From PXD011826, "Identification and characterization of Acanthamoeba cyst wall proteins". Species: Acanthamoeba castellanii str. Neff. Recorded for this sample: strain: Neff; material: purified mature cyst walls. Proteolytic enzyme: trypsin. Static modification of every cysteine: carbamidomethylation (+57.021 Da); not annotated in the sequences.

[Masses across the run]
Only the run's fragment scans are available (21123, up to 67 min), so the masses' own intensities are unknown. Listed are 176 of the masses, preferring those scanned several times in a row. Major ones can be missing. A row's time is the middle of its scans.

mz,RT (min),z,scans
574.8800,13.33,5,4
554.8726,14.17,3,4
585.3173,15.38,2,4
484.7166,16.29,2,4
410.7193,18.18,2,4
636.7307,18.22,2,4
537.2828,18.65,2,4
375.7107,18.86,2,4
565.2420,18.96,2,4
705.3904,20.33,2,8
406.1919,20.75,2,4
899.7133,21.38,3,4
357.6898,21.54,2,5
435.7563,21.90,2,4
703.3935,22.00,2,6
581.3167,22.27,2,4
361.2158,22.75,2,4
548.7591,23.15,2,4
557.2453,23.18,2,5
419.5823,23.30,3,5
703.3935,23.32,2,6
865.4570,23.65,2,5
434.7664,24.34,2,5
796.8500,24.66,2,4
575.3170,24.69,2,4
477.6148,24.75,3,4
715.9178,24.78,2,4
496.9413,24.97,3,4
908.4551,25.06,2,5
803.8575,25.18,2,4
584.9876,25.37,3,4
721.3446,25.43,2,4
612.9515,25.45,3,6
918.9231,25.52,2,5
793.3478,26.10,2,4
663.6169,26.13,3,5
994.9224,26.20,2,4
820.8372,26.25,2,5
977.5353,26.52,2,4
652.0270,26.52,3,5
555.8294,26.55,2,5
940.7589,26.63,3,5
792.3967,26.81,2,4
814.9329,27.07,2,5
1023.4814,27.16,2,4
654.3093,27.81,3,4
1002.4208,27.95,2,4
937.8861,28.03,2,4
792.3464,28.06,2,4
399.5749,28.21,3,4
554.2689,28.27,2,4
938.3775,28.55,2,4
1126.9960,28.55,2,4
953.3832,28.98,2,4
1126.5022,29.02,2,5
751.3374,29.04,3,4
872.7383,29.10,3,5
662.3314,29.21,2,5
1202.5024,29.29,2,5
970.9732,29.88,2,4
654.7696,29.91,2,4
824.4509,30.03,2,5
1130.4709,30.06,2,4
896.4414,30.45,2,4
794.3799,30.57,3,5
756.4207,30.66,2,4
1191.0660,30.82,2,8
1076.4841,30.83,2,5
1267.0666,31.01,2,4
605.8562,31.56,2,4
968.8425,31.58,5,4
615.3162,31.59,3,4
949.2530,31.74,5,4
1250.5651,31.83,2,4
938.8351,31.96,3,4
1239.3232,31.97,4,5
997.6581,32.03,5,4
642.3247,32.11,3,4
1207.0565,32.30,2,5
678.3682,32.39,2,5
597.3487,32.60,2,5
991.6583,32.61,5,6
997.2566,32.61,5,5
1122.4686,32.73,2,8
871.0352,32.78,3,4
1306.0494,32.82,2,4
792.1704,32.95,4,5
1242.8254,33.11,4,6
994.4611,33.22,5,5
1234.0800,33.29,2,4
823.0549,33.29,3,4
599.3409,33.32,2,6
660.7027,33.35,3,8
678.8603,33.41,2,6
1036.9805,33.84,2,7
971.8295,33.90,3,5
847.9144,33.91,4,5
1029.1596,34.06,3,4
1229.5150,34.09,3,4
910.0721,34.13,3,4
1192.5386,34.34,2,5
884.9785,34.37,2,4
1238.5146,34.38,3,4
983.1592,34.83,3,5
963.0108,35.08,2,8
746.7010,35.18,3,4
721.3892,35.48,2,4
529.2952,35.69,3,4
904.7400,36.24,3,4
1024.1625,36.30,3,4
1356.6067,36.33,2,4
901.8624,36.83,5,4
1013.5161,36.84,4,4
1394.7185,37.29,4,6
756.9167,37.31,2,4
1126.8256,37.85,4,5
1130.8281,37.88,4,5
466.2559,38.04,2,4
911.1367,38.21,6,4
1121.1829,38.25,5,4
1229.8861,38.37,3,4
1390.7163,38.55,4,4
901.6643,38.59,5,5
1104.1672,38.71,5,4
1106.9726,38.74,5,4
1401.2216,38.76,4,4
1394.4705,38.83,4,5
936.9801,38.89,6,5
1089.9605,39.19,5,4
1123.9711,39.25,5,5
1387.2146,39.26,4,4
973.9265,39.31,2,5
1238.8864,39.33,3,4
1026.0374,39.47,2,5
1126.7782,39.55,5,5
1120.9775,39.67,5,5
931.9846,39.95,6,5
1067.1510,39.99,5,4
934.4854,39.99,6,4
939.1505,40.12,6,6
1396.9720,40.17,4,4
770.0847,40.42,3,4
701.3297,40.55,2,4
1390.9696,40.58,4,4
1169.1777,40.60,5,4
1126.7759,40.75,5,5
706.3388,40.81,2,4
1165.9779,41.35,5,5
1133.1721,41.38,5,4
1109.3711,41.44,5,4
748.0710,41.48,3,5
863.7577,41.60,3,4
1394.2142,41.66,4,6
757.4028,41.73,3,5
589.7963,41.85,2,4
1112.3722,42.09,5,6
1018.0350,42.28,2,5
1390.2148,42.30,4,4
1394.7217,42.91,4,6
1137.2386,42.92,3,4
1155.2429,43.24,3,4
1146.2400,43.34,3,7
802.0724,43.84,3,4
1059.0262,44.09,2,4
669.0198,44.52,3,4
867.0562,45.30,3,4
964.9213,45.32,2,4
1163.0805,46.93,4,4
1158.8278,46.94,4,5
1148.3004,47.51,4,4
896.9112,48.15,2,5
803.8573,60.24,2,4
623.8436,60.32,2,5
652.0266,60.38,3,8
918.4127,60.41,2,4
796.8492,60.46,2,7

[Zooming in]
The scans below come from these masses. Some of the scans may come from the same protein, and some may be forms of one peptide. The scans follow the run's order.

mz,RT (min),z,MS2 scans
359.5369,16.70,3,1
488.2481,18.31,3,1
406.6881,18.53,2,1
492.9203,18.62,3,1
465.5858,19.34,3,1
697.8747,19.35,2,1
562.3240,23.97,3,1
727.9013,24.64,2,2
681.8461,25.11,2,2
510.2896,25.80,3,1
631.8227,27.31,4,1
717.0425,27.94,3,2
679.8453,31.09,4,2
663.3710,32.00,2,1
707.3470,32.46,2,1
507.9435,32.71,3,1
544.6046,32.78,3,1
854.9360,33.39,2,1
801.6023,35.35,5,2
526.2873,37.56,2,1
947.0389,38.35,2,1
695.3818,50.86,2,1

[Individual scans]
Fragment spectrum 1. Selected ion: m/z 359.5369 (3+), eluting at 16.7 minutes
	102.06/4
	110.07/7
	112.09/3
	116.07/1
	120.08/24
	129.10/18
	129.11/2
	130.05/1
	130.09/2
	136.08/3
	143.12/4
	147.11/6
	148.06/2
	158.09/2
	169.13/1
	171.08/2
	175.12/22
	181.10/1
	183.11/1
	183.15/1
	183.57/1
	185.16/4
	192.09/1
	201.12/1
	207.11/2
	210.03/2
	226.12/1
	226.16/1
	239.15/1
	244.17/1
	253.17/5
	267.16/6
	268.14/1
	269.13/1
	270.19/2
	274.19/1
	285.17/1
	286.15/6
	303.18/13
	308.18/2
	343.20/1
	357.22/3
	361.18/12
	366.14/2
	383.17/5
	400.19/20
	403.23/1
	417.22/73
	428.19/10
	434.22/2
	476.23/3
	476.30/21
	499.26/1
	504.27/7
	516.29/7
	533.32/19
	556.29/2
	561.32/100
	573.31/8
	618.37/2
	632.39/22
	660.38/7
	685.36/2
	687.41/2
Leading candidate: LRSFGVNQR
P(correct): 0.99
Protein: Choice-of-anchor A domain-containing protein (ACA1_261530, L8GG75)
Ion assignments: 112.09: Imm-R-NH3; 120.08: Imm-F; 129.11: Imm-R; 158.09: y1-NH3; 175.12: y1; 253.17: b2-NH3; 270.19: b2; 285.17: y2-H2O; 286.15: y2-NH3; 303.18: y2; 357.22: b3; 400.19: y3-NH3; 417.22: y3; 499.26: y4-NH3; 516.29: y4; 533.32: a5; 556.29: y5-NH3; 561.32: b5; 573.31: y5; 632.39: a6; 660.38: b6

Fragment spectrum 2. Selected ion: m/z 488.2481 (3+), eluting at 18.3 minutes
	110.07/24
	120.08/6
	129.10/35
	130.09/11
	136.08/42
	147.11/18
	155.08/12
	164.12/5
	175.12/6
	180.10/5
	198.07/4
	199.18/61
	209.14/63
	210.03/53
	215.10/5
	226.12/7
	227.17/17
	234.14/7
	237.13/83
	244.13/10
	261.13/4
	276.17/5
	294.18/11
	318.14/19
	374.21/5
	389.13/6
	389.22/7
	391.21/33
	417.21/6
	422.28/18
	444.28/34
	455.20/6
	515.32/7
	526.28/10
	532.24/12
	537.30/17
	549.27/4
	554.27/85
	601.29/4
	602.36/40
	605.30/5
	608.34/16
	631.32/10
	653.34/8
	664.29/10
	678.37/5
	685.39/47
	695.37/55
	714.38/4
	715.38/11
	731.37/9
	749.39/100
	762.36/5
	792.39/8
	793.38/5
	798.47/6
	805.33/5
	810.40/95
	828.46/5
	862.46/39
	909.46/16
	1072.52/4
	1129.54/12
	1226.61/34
Leading candidate: HVPGYVDSADKFK
P(correct): 0.99
Protein: Peroxiredoxin2F, mitochondrial, putative (ACA1_043600, L8GUR3)
Ion assignments: 110.07: Imm-H; 120.08: Imm-F; 129.10: y1-H2O; 130.09: y1-NH3; 136.08: Imm-Y; 147.11: y1; 155.08: int. PG; 209.14: a2; 215.10: int. VD; 237.13: b2; 244.13: int. DK; 276.17: y2-H2O; 294.18: y2; 318.14: int. PGY; 389.13: int. DSAD; 391.21: b4; 417.21: int. VPGY; 422.28: y3; 526.28: a5; 532.24: int. PGYVD; 537.30: y4; 554.27: b5; 605.30: y11-NH3^2+; 608.34: y5; 653.34: b6; 695.37: y6; 792.39: y7-H2O; 793.38: y7-NH3; 810.40: y7; 909.46: y8; 1072.52: y9; 1129.54: y10; 1226.61: y11

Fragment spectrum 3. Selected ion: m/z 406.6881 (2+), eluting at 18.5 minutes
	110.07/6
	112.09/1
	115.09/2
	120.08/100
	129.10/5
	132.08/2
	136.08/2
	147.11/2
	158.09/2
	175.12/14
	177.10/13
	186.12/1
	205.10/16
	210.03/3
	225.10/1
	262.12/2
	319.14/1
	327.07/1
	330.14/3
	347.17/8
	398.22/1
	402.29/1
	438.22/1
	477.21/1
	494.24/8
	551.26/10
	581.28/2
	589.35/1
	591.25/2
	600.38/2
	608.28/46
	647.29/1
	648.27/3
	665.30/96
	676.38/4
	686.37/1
Leading candidate: FNGFDGR
P(correct): 0.98
Protein: ATPase family associated with various cellular activities (AAA) domain containing protein (ACA1_247110, L8GLB6)
Ion assignments: 112.09: Imm-R-NH3; 120.08: Imm-F; 158.09: y1-NH3; 175.12: y1; 177.10: int. GF-CO; 205.10: int. GF; 262.12: b2; 319.14: b3; 330.14: y3-NH3; 347.17: y3; 477.21: y4-NH3; 494.24: y4; 551.26: y5; 647.29: y6-H2O; 648.27: y6-NH3; 665.30: y6

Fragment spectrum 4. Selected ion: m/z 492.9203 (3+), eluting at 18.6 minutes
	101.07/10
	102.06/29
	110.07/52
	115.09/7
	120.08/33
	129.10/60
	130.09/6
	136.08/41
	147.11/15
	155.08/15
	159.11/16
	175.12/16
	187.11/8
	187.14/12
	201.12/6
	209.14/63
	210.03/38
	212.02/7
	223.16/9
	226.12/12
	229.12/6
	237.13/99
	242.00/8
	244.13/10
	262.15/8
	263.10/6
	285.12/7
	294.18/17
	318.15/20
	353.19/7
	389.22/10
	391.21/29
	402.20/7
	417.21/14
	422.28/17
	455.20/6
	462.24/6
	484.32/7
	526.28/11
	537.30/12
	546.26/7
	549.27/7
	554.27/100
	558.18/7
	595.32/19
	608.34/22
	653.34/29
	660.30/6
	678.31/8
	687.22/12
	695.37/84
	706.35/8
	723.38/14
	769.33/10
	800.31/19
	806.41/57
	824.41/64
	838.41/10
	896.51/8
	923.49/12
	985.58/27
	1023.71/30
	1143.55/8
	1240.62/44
Leading candidate: none found

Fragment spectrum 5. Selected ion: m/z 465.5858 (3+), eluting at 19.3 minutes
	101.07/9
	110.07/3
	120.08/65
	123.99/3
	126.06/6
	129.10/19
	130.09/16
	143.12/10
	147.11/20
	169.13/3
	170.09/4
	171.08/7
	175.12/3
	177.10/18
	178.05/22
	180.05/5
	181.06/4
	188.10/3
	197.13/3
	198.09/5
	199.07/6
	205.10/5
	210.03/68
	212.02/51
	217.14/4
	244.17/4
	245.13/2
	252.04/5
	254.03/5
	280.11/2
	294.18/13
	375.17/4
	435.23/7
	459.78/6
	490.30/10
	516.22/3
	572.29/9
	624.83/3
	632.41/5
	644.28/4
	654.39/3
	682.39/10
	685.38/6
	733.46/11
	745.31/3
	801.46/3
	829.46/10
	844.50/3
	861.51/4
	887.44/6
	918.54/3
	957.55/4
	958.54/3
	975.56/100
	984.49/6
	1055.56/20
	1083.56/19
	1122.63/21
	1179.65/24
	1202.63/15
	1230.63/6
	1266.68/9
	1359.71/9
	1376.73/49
Leading candidate: QSGFGGQTK[Methyl]PVFK
P(correct): 0.90
Protein: Ribosomal protein L44, putative (ACA1_325250, L8GNY6)
Ion assignments: 101.07: a1; 120.08: Imm-F; 129.10: y1-H2O; 130.09: y1-NH3; 147.11: y1; 177.10: int. GF-CO; 188.10: a2; 197.13: y3^2+; 198.09: b2-H2O; 199.07: b2-NH3; 205.10: int. GF; 244.17: int. TK[Methyl]; 294.18: y2; 459.78: y8^2+; 490.30: y4; 516.22: b6-H2O; 624.83: b12^2+; 632.41: y5; 644.28: b7-H2O; 733.46: y6; 844.50: y7-NH3; 861.51: y7; 887.44: b9-H2O; 918.54: y8; 957.55: y9-H2O; 958.54: y9-NH3; 975.56: y9; 984.49: b10-H2O; 1083.56: b11-H2O; 1122.63: y10; 1179.65: y11; 1230.63: b12-H2O; 1266.68: y12

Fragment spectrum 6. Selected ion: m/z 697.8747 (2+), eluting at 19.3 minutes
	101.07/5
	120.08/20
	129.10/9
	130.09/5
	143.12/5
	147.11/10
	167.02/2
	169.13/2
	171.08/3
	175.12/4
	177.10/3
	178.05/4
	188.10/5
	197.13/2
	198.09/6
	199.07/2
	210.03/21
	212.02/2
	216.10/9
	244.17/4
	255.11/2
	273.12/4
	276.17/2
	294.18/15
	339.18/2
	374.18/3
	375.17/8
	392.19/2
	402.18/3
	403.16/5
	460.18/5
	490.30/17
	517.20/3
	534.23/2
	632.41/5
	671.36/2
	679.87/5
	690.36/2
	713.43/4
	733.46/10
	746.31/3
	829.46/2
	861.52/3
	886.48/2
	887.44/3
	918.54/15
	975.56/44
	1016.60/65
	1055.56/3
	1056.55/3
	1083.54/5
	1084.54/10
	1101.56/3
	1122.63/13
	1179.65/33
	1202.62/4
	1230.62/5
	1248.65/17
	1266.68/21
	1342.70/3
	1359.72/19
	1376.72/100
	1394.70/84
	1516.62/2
The same neutral mass as scan 5, in a different charge state and at about the same time. The peaks in common include scan 5's y5, y6, y7, y8, y9, y10, y11 and y12.
Leading candidate: QSGFGGQTK[Methyl]PVFK
P(correct): 0.90
Protein: Ribosomal protein L44, putative (ACA1_325250, L8GNY6)
Ion assignments: 101.07: a1; 120.08: Imm-F; 129.10: y1-H2O; 130.09: y1-NH3; 147.11: y1; 169.13: int. PV-CO; 188.10: a2; 197.13: int. PV; 198.09: b2-H2O; 199.07: b2-NH3; 216.10: b2; 244.17: int. TK[Methyl]; 255.11: b3-H2O; 273.12: b3; 276.17: y2-H2O; 294.18: y2; 402.18: b4-H2O; 403.16: b4-NH3; 460.18: b5-NH3; 490.30: y4; 517.20: b6-NH3; 534.23: b6; 632.41: y5; 733.46: y6; 746.31: b8-NH3; 861.52: y7; 887.44: b9-H2O; 918.54: y8; 975.56: y9; 1084.54: b11-NH3; 1101.56: b11; 1122.63: y10; 1179.65: y11; 1230.62: b12-H2O; 1266.68: y12

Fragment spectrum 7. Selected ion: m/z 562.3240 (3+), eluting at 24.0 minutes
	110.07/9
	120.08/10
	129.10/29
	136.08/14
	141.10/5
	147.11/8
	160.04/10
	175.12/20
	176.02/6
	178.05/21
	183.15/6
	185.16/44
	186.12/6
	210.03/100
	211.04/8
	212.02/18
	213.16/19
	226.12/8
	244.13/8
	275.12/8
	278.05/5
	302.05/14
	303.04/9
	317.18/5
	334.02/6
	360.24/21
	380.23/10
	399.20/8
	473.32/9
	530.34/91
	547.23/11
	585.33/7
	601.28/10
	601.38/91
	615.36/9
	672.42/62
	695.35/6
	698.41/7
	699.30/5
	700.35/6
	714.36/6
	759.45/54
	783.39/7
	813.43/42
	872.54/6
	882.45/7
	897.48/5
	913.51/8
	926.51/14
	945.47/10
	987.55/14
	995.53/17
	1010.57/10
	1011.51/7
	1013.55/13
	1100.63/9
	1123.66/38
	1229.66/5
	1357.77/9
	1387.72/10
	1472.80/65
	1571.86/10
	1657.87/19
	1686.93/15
Leading candidate: LVDKELDLSAAGLGKR
P(correct): 0.99
Protein: Peroxiredoxin2F, mitochondrial, putative (ACA1_043600, L8GUR3)
Ion assignments: 175.12: y1; 185.16: a2; 186.12: int. GK; 213.16: b2; 244.13: int. DK; 360.24: y3; 380.23: y8^2+; 473.32: y4; 530.34: y5; 585.33: b5; 601.38: y6; 615.36: y12^2+; 672.42: y7; 698.41: b6; 759.45: y8; 813.43: b7; 872.54: y9; 926.51: b8; 987.55: y10; 995.53: b9-H2O; 1013.55: b9; 1100.63: y11; 1229.66: y12; 1357.77: y13; 1472.80: y14; 1571.86: y15

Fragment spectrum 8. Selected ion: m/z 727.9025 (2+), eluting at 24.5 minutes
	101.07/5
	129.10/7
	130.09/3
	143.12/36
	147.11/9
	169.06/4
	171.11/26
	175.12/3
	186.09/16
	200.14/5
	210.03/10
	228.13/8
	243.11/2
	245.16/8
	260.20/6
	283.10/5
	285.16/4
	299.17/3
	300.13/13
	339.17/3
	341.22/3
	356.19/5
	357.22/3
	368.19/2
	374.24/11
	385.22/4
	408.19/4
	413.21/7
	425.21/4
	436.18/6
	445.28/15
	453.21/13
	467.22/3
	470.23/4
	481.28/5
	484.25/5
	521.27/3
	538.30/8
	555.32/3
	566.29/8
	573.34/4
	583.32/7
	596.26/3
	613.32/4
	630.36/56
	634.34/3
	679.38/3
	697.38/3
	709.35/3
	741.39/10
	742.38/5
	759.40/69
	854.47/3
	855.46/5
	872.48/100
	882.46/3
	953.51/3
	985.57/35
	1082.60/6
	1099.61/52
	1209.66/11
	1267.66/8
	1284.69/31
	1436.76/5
Leading candidate: AVGQNLLEGQANLK
P(correct): 0.99
Protein: Peroxiredoxin2F, mitochondrial, putative (ACA1_043600, L8GUR3)
Ion assignments: 101.07: Imm-Q; 129.10: y1-H2O; 130.09: y1-NH3; 143.12: a2; 147.11: y1; 171.11: b2; 186.09: int. GQ; 200.14: a3; 228.13: b3; 243.11: int. QN; 260.20: y2; 285.16: int. VGQ; 299.17: int. ANL; 300.13: int. GQN; 339.17: b4-NH3; 341.22: int. NLL; 356.19: b4; 357.22: y3-NH3; 374.24: y3; 413.21: int. GQNL; 445.28: y4; 453.21: b5-NH3; 470.23: b5; 555.32: a6; 566.29: b6-NH3; 573.34: y5; 583.32: b6; 630.36: y6; 679.38: b7-NH3; 741.39: y7-H2O; 742.38: y7-NH3; 759.40: y7; 854.47: y8-H2O; 855.46: y8-NH3; 872.48: y8; 882.46: b9; 985.57: y9; 1099.61: y10; 1209.66: y11-H2O; 1267.66: y12-NH3; 1284.69: y12

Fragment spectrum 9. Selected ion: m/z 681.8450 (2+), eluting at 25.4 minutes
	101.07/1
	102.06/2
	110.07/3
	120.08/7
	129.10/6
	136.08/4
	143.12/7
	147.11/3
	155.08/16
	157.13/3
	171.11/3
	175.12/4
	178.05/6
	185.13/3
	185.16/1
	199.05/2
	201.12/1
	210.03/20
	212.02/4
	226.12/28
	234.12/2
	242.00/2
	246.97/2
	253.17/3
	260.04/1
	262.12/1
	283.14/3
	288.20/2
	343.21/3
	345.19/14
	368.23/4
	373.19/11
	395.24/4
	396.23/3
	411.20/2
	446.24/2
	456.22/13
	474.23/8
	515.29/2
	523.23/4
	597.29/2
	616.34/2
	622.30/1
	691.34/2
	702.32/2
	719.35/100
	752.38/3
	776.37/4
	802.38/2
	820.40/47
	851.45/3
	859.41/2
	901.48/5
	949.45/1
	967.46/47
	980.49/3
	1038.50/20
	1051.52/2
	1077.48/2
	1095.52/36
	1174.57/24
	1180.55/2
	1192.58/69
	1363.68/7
Leading candidate: GLPGAFTPVCTSR
P(correct): 0.99
Protein: Peroxiredoxin2F, mitochondrial, putative (ACA1_043600, L8GUR3)
Ion assignments: 120.08: Imm-F; 143.12: a2; 155.08: int. PG; 171.11: b2; 175.12: y1; 226.12: int. PGA; 345.19: y3-H2O; 368.23: a5; 373.19: int. PGAF; 396.23: b5; 474.23: int. PGAFT; 523.23: y4; 622.30: y5; 702.32: y6-NH3; 719.35: y6; 802.38: y7-H2O; 820.40: y7; 949.45: y8-H2O; 967.46: y8; 1038.50: y9; 1095.52: y10; 1174.57: y11-H2O; 1192.58: y11

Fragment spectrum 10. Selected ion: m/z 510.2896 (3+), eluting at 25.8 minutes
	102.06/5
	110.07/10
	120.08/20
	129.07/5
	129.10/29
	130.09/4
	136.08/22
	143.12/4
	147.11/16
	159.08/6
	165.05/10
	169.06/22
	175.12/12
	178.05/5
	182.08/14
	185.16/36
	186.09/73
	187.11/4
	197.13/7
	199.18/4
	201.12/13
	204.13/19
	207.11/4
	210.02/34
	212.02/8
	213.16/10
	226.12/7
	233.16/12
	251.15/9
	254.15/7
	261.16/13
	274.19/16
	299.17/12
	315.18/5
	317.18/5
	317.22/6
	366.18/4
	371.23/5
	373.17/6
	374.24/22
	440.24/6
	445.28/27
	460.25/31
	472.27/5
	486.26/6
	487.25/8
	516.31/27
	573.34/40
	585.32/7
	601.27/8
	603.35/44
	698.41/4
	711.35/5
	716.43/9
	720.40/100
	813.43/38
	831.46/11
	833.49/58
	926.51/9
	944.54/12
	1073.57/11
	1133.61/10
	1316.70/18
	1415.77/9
Compared with scan 7, the neutral mass is about 156.10 Da lighter. Recurring here: that scan's b2, b5, b6, b7 and b8. Shifted by that mass: that scan's y3 to 204.13 (y2 here), y4 to 317.22 (y3 here), y5 to 374.24 (y4 here), y6 to 445.28 (y5 here), y7 to 516.31 (y6 here).
Leading candidate: LVDKELDLSAAGLGK
P(correct): 0.99
Protein: Peroxiredoxin2F, mitochondrial, putative (ACA1_043600, L8GUR3)
Ion assignments: 102.06: Imm-E; 129.10: y1-H2O; 130.09: y1-NH3; 147.11: y1; 185.16: a2; 187.11: y2-NH3; 204.13: y2; 213.16: b2; 299.17: int. AGLG; 317.22: y3; 371.23: int. KEL; 373.17: int. DKE; 374.24: y4; 445.28: y5; 486.26: int. DKEL; 516.31: y6; 585.32: b5; 603.35: y7; 698.41: b6; 716.43: y8; 813.43: b7; 831.46: y9; 926.51: b8; 944.54: y10; 1073.57: y11; 1316.70: y13; 1415.77: y14

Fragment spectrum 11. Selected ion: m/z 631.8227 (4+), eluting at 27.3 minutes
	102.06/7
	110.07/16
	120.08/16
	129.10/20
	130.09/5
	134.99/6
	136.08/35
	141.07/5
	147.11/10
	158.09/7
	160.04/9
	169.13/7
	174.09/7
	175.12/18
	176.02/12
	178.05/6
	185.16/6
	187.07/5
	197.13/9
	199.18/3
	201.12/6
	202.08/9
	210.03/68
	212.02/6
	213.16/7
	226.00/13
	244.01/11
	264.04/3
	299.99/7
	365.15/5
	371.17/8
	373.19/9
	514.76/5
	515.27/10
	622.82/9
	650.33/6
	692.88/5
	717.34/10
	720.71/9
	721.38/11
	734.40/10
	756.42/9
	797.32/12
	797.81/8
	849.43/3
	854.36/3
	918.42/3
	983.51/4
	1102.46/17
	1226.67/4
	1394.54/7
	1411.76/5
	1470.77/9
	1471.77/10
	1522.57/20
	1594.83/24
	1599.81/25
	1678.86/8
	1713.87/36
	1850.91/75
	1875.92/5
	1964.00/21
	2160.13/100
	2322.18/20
Leading candidate: NSYPVLHNESGALIGIDREFHR
P(correct): 0.90
Protein: Eukaryotic translation initiation factor 3 subunit F (ACA1_045340, L8H161)
Ion assignments: 102.06: Imm-E; 110.07: Imm-H; 120.08: Imm-F; 136.08: Imm-Y; 158.09: y1-NH3; 169.13: int. PV-CO; 174.09: a2; 175.12: y1; 185.16: int. VL-CO; 197.13: int. PV; 202.08: b2; 213.16: int. VL; 365.15: b3; 515.27: y8^2+; 720.71: y19^3+; 1470.77: y13; 1471.77: y13 13C; 1599.81: y14; 1713.87: y15; 1850.91: y16; 1964.00: y17; 2160.13: y19

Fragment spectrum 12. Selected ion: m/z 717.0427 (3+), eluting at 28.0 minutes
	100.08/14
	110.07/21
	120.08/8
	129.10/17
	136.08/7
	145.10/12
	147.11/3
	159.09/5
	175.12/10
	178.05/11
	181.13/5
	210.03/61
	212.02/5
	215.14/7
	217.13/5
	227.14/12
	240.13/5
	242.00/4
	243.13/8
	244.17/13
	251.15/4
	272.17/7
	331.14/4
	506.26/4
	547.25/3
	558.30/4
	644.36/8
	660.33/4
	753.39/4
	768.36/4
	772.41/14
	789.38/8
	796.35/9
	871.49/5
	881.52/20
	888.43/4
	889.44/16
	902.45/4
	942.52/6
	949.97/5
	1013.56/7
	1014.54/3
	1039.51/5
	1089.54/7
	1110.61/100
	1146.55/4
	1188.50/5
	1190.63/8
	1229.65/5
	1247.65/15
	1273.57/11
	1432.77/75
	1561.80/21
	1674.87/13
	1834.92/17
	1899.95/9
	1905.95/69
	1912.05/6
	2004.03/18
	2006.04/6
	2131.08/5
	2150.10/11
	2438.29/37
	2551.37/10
Leading candidate: no peptide assigned

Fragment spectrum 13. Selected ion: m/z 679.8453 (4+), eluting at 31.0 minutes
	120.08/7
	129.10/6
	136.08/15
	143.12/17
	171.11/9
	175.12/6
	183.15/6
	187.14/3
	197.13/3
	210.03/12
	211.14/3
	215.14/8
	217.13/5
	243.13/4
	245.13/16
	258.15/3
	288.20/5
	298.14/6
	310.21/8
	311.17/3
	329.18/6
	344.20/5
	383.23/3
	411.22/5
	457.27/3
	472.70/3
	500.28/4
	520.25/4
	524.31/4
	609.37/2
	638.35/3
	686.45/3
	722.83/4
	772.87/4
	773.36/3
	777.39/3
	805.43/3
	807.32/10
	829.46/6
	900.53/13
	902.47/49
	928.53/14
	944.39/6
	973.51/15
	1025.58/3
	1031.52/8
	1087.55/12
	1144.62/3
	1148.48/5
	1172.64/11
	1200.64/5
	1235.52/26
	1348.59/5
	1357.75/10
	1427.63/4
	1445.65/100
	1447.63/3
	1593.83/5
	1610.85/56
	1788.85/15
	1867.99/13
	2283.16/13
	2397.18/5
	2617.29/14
Leading candidate: not identified

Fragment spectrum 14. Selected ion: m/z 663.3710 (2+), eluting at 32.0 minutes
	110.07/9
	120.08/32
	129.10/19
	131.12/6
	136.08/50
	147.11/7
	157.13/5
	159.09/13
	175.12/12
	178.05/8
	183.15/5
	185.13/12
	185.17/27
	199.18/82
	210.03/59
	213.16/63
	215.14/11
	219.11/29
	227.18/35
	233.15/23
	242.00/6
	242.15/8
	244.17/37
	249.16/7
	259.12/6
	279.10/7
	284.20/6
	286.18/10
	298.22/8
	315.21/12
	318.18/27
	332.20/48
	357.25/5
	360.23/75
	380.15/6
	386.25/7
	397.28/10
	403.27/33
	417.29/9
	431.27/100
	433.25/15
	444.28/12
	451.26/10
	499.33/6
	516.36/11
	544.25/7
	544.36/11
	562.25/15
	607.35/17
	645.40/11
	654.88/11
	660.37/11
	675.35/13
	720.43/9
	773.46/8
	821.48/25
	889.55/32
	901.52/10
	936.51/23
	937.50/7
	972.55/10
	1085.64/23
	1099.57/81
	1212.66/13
Leading candidate: LLYDTLYSLPK
P(correct): 0.99
Protein: Eukaryotic translation initiation factor 3 subunit F (ACA1_045340, L8H161)
Ion assignments: 129.10: y1-H2O; 136.08: Imm-Y; 147.11: y1; 199.18: a2; 227.18: b2; 244.17: y2; 357.25: y3; 380.15: int. YDT; 444.28: y4; 607.35: y5; 720.43: y6; 821.48: y7; 936.51: y8; 1099.57: y9; 1212.66: y10

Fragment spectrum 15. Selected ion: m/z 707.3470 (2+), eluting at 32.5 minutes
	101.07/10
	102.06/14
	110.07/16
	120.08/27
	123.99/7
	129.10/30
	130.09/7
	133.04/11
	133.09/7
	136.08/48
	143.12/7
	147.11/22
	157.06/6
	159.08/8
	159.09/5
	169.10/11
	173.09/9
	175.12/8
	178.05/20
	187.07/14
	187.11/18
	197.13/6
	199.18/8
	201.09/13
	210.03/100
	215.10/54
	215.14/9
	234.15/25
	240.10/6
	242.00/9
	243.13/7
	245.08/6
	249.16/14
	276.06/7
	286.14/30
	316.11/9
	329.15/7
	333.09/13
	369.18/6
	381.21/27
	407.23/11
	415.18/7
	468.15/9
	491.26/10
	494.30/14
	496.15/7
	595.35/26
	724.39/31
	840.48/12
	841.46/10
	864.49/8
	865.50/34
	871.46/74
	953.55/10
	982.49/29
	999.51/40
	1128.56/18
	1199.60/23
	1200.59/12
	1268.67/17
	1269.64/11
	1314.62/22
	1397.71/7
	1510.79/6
Leading candidate: VDAEQFETLFSK
P(correct): 0.99
Protein: Eukaryotic translation initiation factor 3 subunit F (ACA1_045340, L8H161)
Ion assignments: 101.07: Imm-Q; 102.06: Imm-E; 120.08: Imm-F; 129.10: y1-H2O; 130.09: y1-NH3; 147.11: y1; 159.08: int. DA-CO; 173.09: int. AE-CO; 187.07: int. DA; 187.11: a2; 197.13: int. TL-H2O; 201.09: int. AE; 215.10: b2; 215.14: int. TL; 234.15: y2; 286.14: b3; 316.11: int. DAE; 329.15: int. AEQ; 381.21: y3; 415.18: b4; 491.26: y8-H2O^2+; 494.30: y4; 595.35: y5; 724.39: y6; 871.46: y7; 982.49: y8-NH3; 999.51: y8; 1128.56: y9; 1199.60: y10; 1314.62: y11

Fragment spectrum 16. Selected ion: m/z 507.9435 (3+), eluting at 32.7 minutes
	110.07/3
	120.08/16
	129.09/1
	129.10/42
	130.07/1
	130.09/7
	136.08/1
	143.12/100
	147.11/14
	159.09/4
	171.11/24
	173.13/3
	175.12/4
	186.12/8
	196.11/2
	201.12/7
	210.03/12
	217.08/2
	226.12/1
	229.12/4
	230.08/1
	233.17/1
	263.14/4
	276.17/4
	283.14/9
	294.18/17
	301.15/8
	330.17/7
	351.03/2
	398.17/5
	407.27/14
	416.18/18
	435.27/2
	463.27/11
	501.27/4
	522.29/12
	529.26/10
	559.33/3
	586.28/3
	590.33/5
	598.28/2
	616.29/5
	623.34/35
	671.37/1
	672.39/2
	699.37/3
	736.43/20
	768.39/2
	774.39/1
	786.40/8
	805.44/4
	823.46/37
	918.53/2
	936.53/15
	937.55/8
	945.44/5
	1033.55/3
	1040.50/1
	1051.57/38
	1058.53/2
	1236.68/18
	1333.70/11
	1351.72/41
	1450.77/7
Leading candidate: AVDGKDLSLTDLFK
P(correct): 0.99
Protein: Peroxiredoxin2F, mitochondrial, putative (ACA1_043600, L8GUR3)
Ion assignments: 120.08: Imm-F; 129.10: y1-H2O; 130.09: y1-NH3; 143.12: a2; 147.11: y1; 171.11: b2; 173.13: int. LS-CO; 186.12: int. GK; 201.12: int. LS; 217.08: int. TD; 229.12: int. DL; 276.17: y2-H2O; 294.18: y2; 301.15: int. DGK; 330.17: int. LTD; 407.27: y3; 416.18: int. DGKD; 522.29: y4; 586.28: b6; 590.33: y10^2+; 623.34: y5; 671.37: a7; 699.37: b7; 736.43: y6; 768.39: b8-H2O; 786.40: b8; 805.44: y7-H2O; 823.46: y7; 918.53: y8-H2O; 936.53: y8; 1033.55: y9-H2O; 1051.57: y9; 1236.68: y11; 1333.70: y12-H2O; 1351.72: y12; 1450.77: y13

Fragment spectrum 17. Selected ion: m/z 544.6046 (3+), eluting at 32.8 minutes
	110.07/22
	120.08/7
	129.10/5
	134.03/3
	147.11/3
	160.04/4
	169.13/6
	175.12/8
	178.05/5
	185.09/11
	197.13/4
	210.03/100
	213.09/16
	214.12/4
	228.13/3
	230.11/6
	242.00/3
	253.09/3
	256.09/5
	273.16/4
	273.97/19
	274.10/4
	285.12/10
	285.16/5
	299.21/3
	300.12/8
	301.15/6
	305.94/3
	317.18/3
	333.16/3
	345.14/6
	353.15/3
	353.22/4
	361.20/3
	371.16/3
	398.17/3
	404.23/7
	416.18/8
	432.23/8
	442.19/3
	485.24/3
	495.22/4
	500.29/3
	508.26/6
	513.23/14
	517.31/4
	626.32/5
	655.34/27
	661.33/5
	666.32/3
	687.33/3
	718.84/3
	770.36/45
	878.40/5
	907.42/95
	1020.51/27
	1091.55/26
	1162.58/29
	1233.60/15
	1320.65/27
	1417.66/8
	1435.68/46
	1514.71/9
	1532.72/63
Leading candidate: VPDSAAAIHDFFWR
P(correct): 0.99
Protein: Eukaryotic translation initiation factor 3 subunit F (ACA1_045340, L8H161)
Ion assignments: 110.07: Imm-H; 120.08: Imm-F; 169.13: a2; 175.12: y1; 185.09: int. PD-CO; 197.13: b2; 213.09: int. PD; 214.12: int. AAA; 230.11: int. SAA; 253.09: int. HD; 256.09: int. DSA-H2O; 274.10: int. DSA; 300.12: int. PDS; 301.15: int. SAAA; 345.14: int. DSAA; 361.20: y2; 371.16: int. PDSA; 442.19: int. PDSAA; 508.26: y3; 513.23: int. PDSAAA; 655.34: y4; 770.36: y5; 907.42: y6; 1020.51: y7; 1091.55: y8; 1162.58: y9; 1320.65: y11; 1417.66: y12-H2O; 1435.68: y12; 1514.71: y13-H2O

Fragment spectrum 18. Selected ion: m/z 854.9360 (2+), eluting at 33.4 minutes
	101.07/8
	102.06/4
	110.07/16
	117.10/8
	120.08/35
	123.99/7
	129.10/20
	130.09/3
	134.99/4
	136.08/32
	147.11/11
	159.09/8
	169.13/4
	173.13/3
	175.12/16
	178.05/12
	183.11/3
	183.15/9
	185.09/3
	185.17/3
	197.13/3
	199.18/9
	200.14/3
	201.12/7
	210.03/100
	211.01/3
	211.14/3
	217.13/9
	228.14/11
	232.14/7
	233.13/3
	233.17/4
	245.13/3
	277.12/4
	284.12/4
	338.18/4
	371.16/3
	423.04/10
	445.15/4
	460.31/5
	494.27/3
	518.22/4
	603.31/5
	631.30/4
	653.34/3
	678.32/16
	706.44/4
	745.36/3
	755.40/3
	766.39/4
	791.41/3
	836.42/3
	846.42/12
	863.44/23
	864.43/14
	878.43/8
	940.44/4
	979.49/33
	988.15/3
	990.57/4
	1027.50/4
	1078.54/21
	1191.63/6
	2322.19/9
Leading candidate: no reliable match

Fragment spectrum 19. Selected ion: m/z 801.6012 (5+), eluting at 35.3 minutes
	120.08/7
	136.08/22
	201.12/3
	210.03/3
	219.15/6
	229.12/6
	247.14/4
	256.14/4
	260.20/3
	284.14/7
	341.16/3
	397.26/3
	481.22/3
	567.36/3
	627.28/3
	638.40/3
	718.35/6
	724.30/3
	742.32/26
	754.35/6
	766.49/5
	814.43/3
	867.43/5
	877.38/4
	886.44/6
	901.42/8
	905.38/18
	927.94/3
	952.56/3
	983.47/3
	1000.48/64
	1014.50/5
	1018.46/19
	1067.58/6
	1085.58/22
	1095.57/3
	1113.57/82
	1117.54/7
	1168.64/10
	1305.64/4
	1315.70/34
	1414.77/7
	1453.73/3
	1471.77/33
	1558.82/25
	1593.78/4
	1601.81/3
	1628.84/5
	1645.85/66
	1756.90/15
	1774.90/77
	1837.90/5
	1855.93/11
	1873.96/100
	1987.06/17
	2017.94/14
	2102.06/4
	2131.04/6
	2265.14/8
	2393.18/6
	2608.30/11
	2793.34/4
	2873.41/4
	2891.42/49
Leading candidate: not identified

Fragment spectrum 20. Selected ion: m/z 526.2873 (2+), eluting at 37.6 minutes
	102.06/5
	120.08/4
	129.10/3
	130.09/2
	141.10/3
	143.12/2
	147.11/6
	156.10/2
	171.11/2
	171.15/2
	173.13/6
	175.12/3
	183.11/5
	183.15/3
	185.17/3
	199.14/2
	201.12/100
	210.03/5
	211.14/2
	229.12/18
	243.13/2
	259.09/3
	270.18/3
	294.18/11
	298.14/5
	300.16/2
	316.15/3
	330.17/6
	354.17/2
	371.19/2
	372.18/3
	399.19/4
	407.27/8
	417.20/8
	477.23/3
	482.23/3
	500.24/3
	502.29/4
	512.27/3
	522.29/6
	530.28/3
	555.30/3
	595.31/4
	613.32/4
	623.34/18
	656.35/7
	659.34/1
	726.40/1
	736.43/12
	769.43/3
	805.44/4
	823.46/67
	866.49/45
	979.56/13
Against scan 16, the neutral mass is about 470.25 Da lighter. Shared peaks include that scan's y1, y2, y3, y4, y5, y6 and y7. Moved by the same mass: scan 16's b7 to 229.12 (b2 here), b8 to 316.15 (b3 here).
Leading candidate: DLSLTDLFK
P(correct): 0.99
Protein: Peroxiredoxin2F, mitochondrial, putative (ACA1_043600, L8GUR3)
Ion assignments: 120.08: Imm-F; 129.10: y1-H2O; 130.09: y1-NH3; 147.11: y1; 201.12: a2; 229.12: b2; 294.18: y2; 298.14: b3-H2O; 316.15: b3; 330.17: int. LTD; 407.27: y3; 417.20: int. SLTD; 477.23: int. TDLF; 502.29: a5; 512.27: b5-H2O; 522.29: y4; 530.28: b5; 623.34: y5; 736.43: y6; 805.44: y7-H2O; 823.46: y7
Likely co-fragmented peptide: QIEELIEAVVLPITHKDR (4+, m/z 526.55): 175.12: y1; 371.19: b3; 500.24: b4; 555.30: y4; 613.32: b5; 656.35: y5; 726.40: b6; 866.49: y7

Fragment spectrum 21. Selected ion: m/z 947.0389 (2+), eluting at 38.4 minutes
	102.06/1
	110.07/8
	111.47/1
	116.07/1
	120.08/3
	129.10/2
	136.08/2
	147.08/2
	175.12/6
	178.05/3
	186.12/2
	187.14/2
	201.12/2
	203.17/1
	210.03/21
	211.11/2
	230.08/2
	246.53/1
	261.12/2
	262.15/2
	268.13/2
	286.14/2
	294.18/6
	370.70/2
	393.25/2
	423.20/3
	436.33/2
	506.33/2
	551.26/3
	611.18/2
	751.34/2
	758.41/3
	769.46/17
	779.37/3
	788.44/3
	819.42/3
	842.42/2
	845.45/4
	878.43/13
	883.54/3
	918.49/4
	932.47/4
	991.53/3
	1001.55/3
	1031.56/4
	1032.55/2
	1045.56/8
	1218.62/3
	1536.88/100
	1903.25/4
Leading candidate: EVGAPPVVLLVDTGLTNAK
P(correct): 0.65
Alternative assignments: something else - 0.35
Protein: Eukaryotic translation initiation factor 3 subunit F (ACA1_045340, L8H161), if the peptide is right
Ion assignments: 102.06: a1; 129.10: y1-H2O; 201.12: a2; 211.11: b2-H2O; 268.13: b3-H2O; 286.14: b3; 506.33: int. PPVVL; 819.42: y8; 918.49: y9; 1031.56: y10; 1536.88: y15

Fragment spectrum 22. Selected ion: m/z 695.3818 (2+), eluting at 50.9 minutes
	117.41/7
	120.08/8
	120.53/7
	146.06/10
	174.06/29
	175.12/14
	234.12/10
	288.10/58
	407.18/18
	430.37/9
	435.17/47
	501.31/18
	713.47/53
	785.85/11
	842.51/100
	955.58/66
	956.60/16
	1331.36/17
Leading candidate: [Acetyl]-MNFLELVNLVR
P(correct): 0.99
Protein: Methyltransferase domain containing protein (ACA1_175780, L8HKG8)
Ion assignments: 120.08: Imm-F; 146.06: a1; 174.06: b1; 175.12: y1; 288.10: b2; 407.18: a3; 435.17: b3; 501.31: y4; 713.47: y6; 842.51: y7; 955.58: y8

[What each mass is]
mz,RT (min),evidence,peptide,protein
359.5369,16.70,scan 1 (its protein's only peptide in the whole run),LRSFGVNQR,Choice-of-anchor A domain-containing protein (L8GG75) (rests on one peptide)
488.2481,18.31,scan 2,HVPGYVDSADKFK,"Peroxiredoxin2F, mitochondrial, putative (L8GUR3)"
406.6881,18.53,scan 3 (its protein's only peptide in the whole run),FNGFDGR,ATPase family associated with various cellular activities (AAA) domain containing protein (L8GLB6) (rests on one peptide)
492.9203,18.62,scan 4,unlabelled,-
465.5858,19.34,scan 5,QSGFGGQTK[Methyl]PVFK,"Ribosomal protein L44, putative (L8GNY6)"
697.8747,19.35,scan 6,QSGFGGQTK[Methyl]PVFK,"Ribosomal protein L44, putative (L8GNY6)"
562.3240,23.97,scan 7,LVDKELDLSAAGLGKR,"Peroxiredoxin2F, mitochondrial, putative (L8GUR3)"
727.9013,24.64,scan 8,AVGQNLLEGQANLK,"Peroxiredoxin2F, mitochondrial, putative (L8GUR3)"
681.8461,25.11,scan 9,GLPGAFTPVCTSR,"Peroxiredoxin2F, mitochondrial, putative (L8GUR3)"
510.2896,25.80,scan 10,LVDKELDLSAAGLGK,"Peroxiredoxin2F, mitochondrial, putative (L8GUR3)"
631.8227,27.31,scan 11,NSYPVLHNESGALIGIDREFHR,Eukaryotic translation initiation factor 3 subunit F (L8H161)
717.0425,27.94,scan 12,unlabelled,-
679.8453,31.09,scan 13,unlabelled,-
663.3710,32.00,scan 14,LLYDTLYSLPK,Eukaryotic translation initiation factor 3 subunit F (L8H161)
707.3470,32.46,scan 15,VDAEQFETLFSK,Eukaryotic translation initiation factor 3 subunit F (L8H161)
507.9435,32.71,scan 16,AVDGKDLSLTDLFK,"Peroxiredoxin2F, mitochondrial, putative (L8GUR3)"
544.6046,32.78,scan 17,VPDSAAAIHDFFWR,Eukaryotic translation initiation factor 3 subunit F (L8H161)
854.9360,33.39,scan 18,unlabelled,-
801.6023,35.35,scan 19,unlabelled,-
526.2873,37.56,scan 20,DLSLTDLFK,"Peroxiredoxin2F, mitochondrial, putative (L8GUR3)"
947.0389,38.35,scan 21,EVGAPPVVLLVDTGLTNAK (uncertain),"Eukaryotic translation initiation factor 3 subunit F (L8H161), if the peptide is right"
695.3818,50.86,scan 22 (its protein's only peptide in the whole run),[Acetyl]-MNFLELVNLVR,Methyltransferase domain containing protein (L8HKG8) (rests on one peptide)

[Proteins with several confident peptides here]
- Scans 2, 7, 8, 9, 10, 16 and 20: 7 peptides of Peroxiredoxin2F, mitochondrial, putative (ACA1_043600, L8GUR3). These scans cover residues 33-60, 68-93 and 136-151 of its 175 residues.
- Scans 11, 14, 15 and 17: 4 peptides of Eukaryotic translation initiation factor 3 subunit F (ACA1_045340, L8H161). These scans cover residues 69-90, 115-128 and 266-288 of its 318 residues. Scan 21 may belong here too.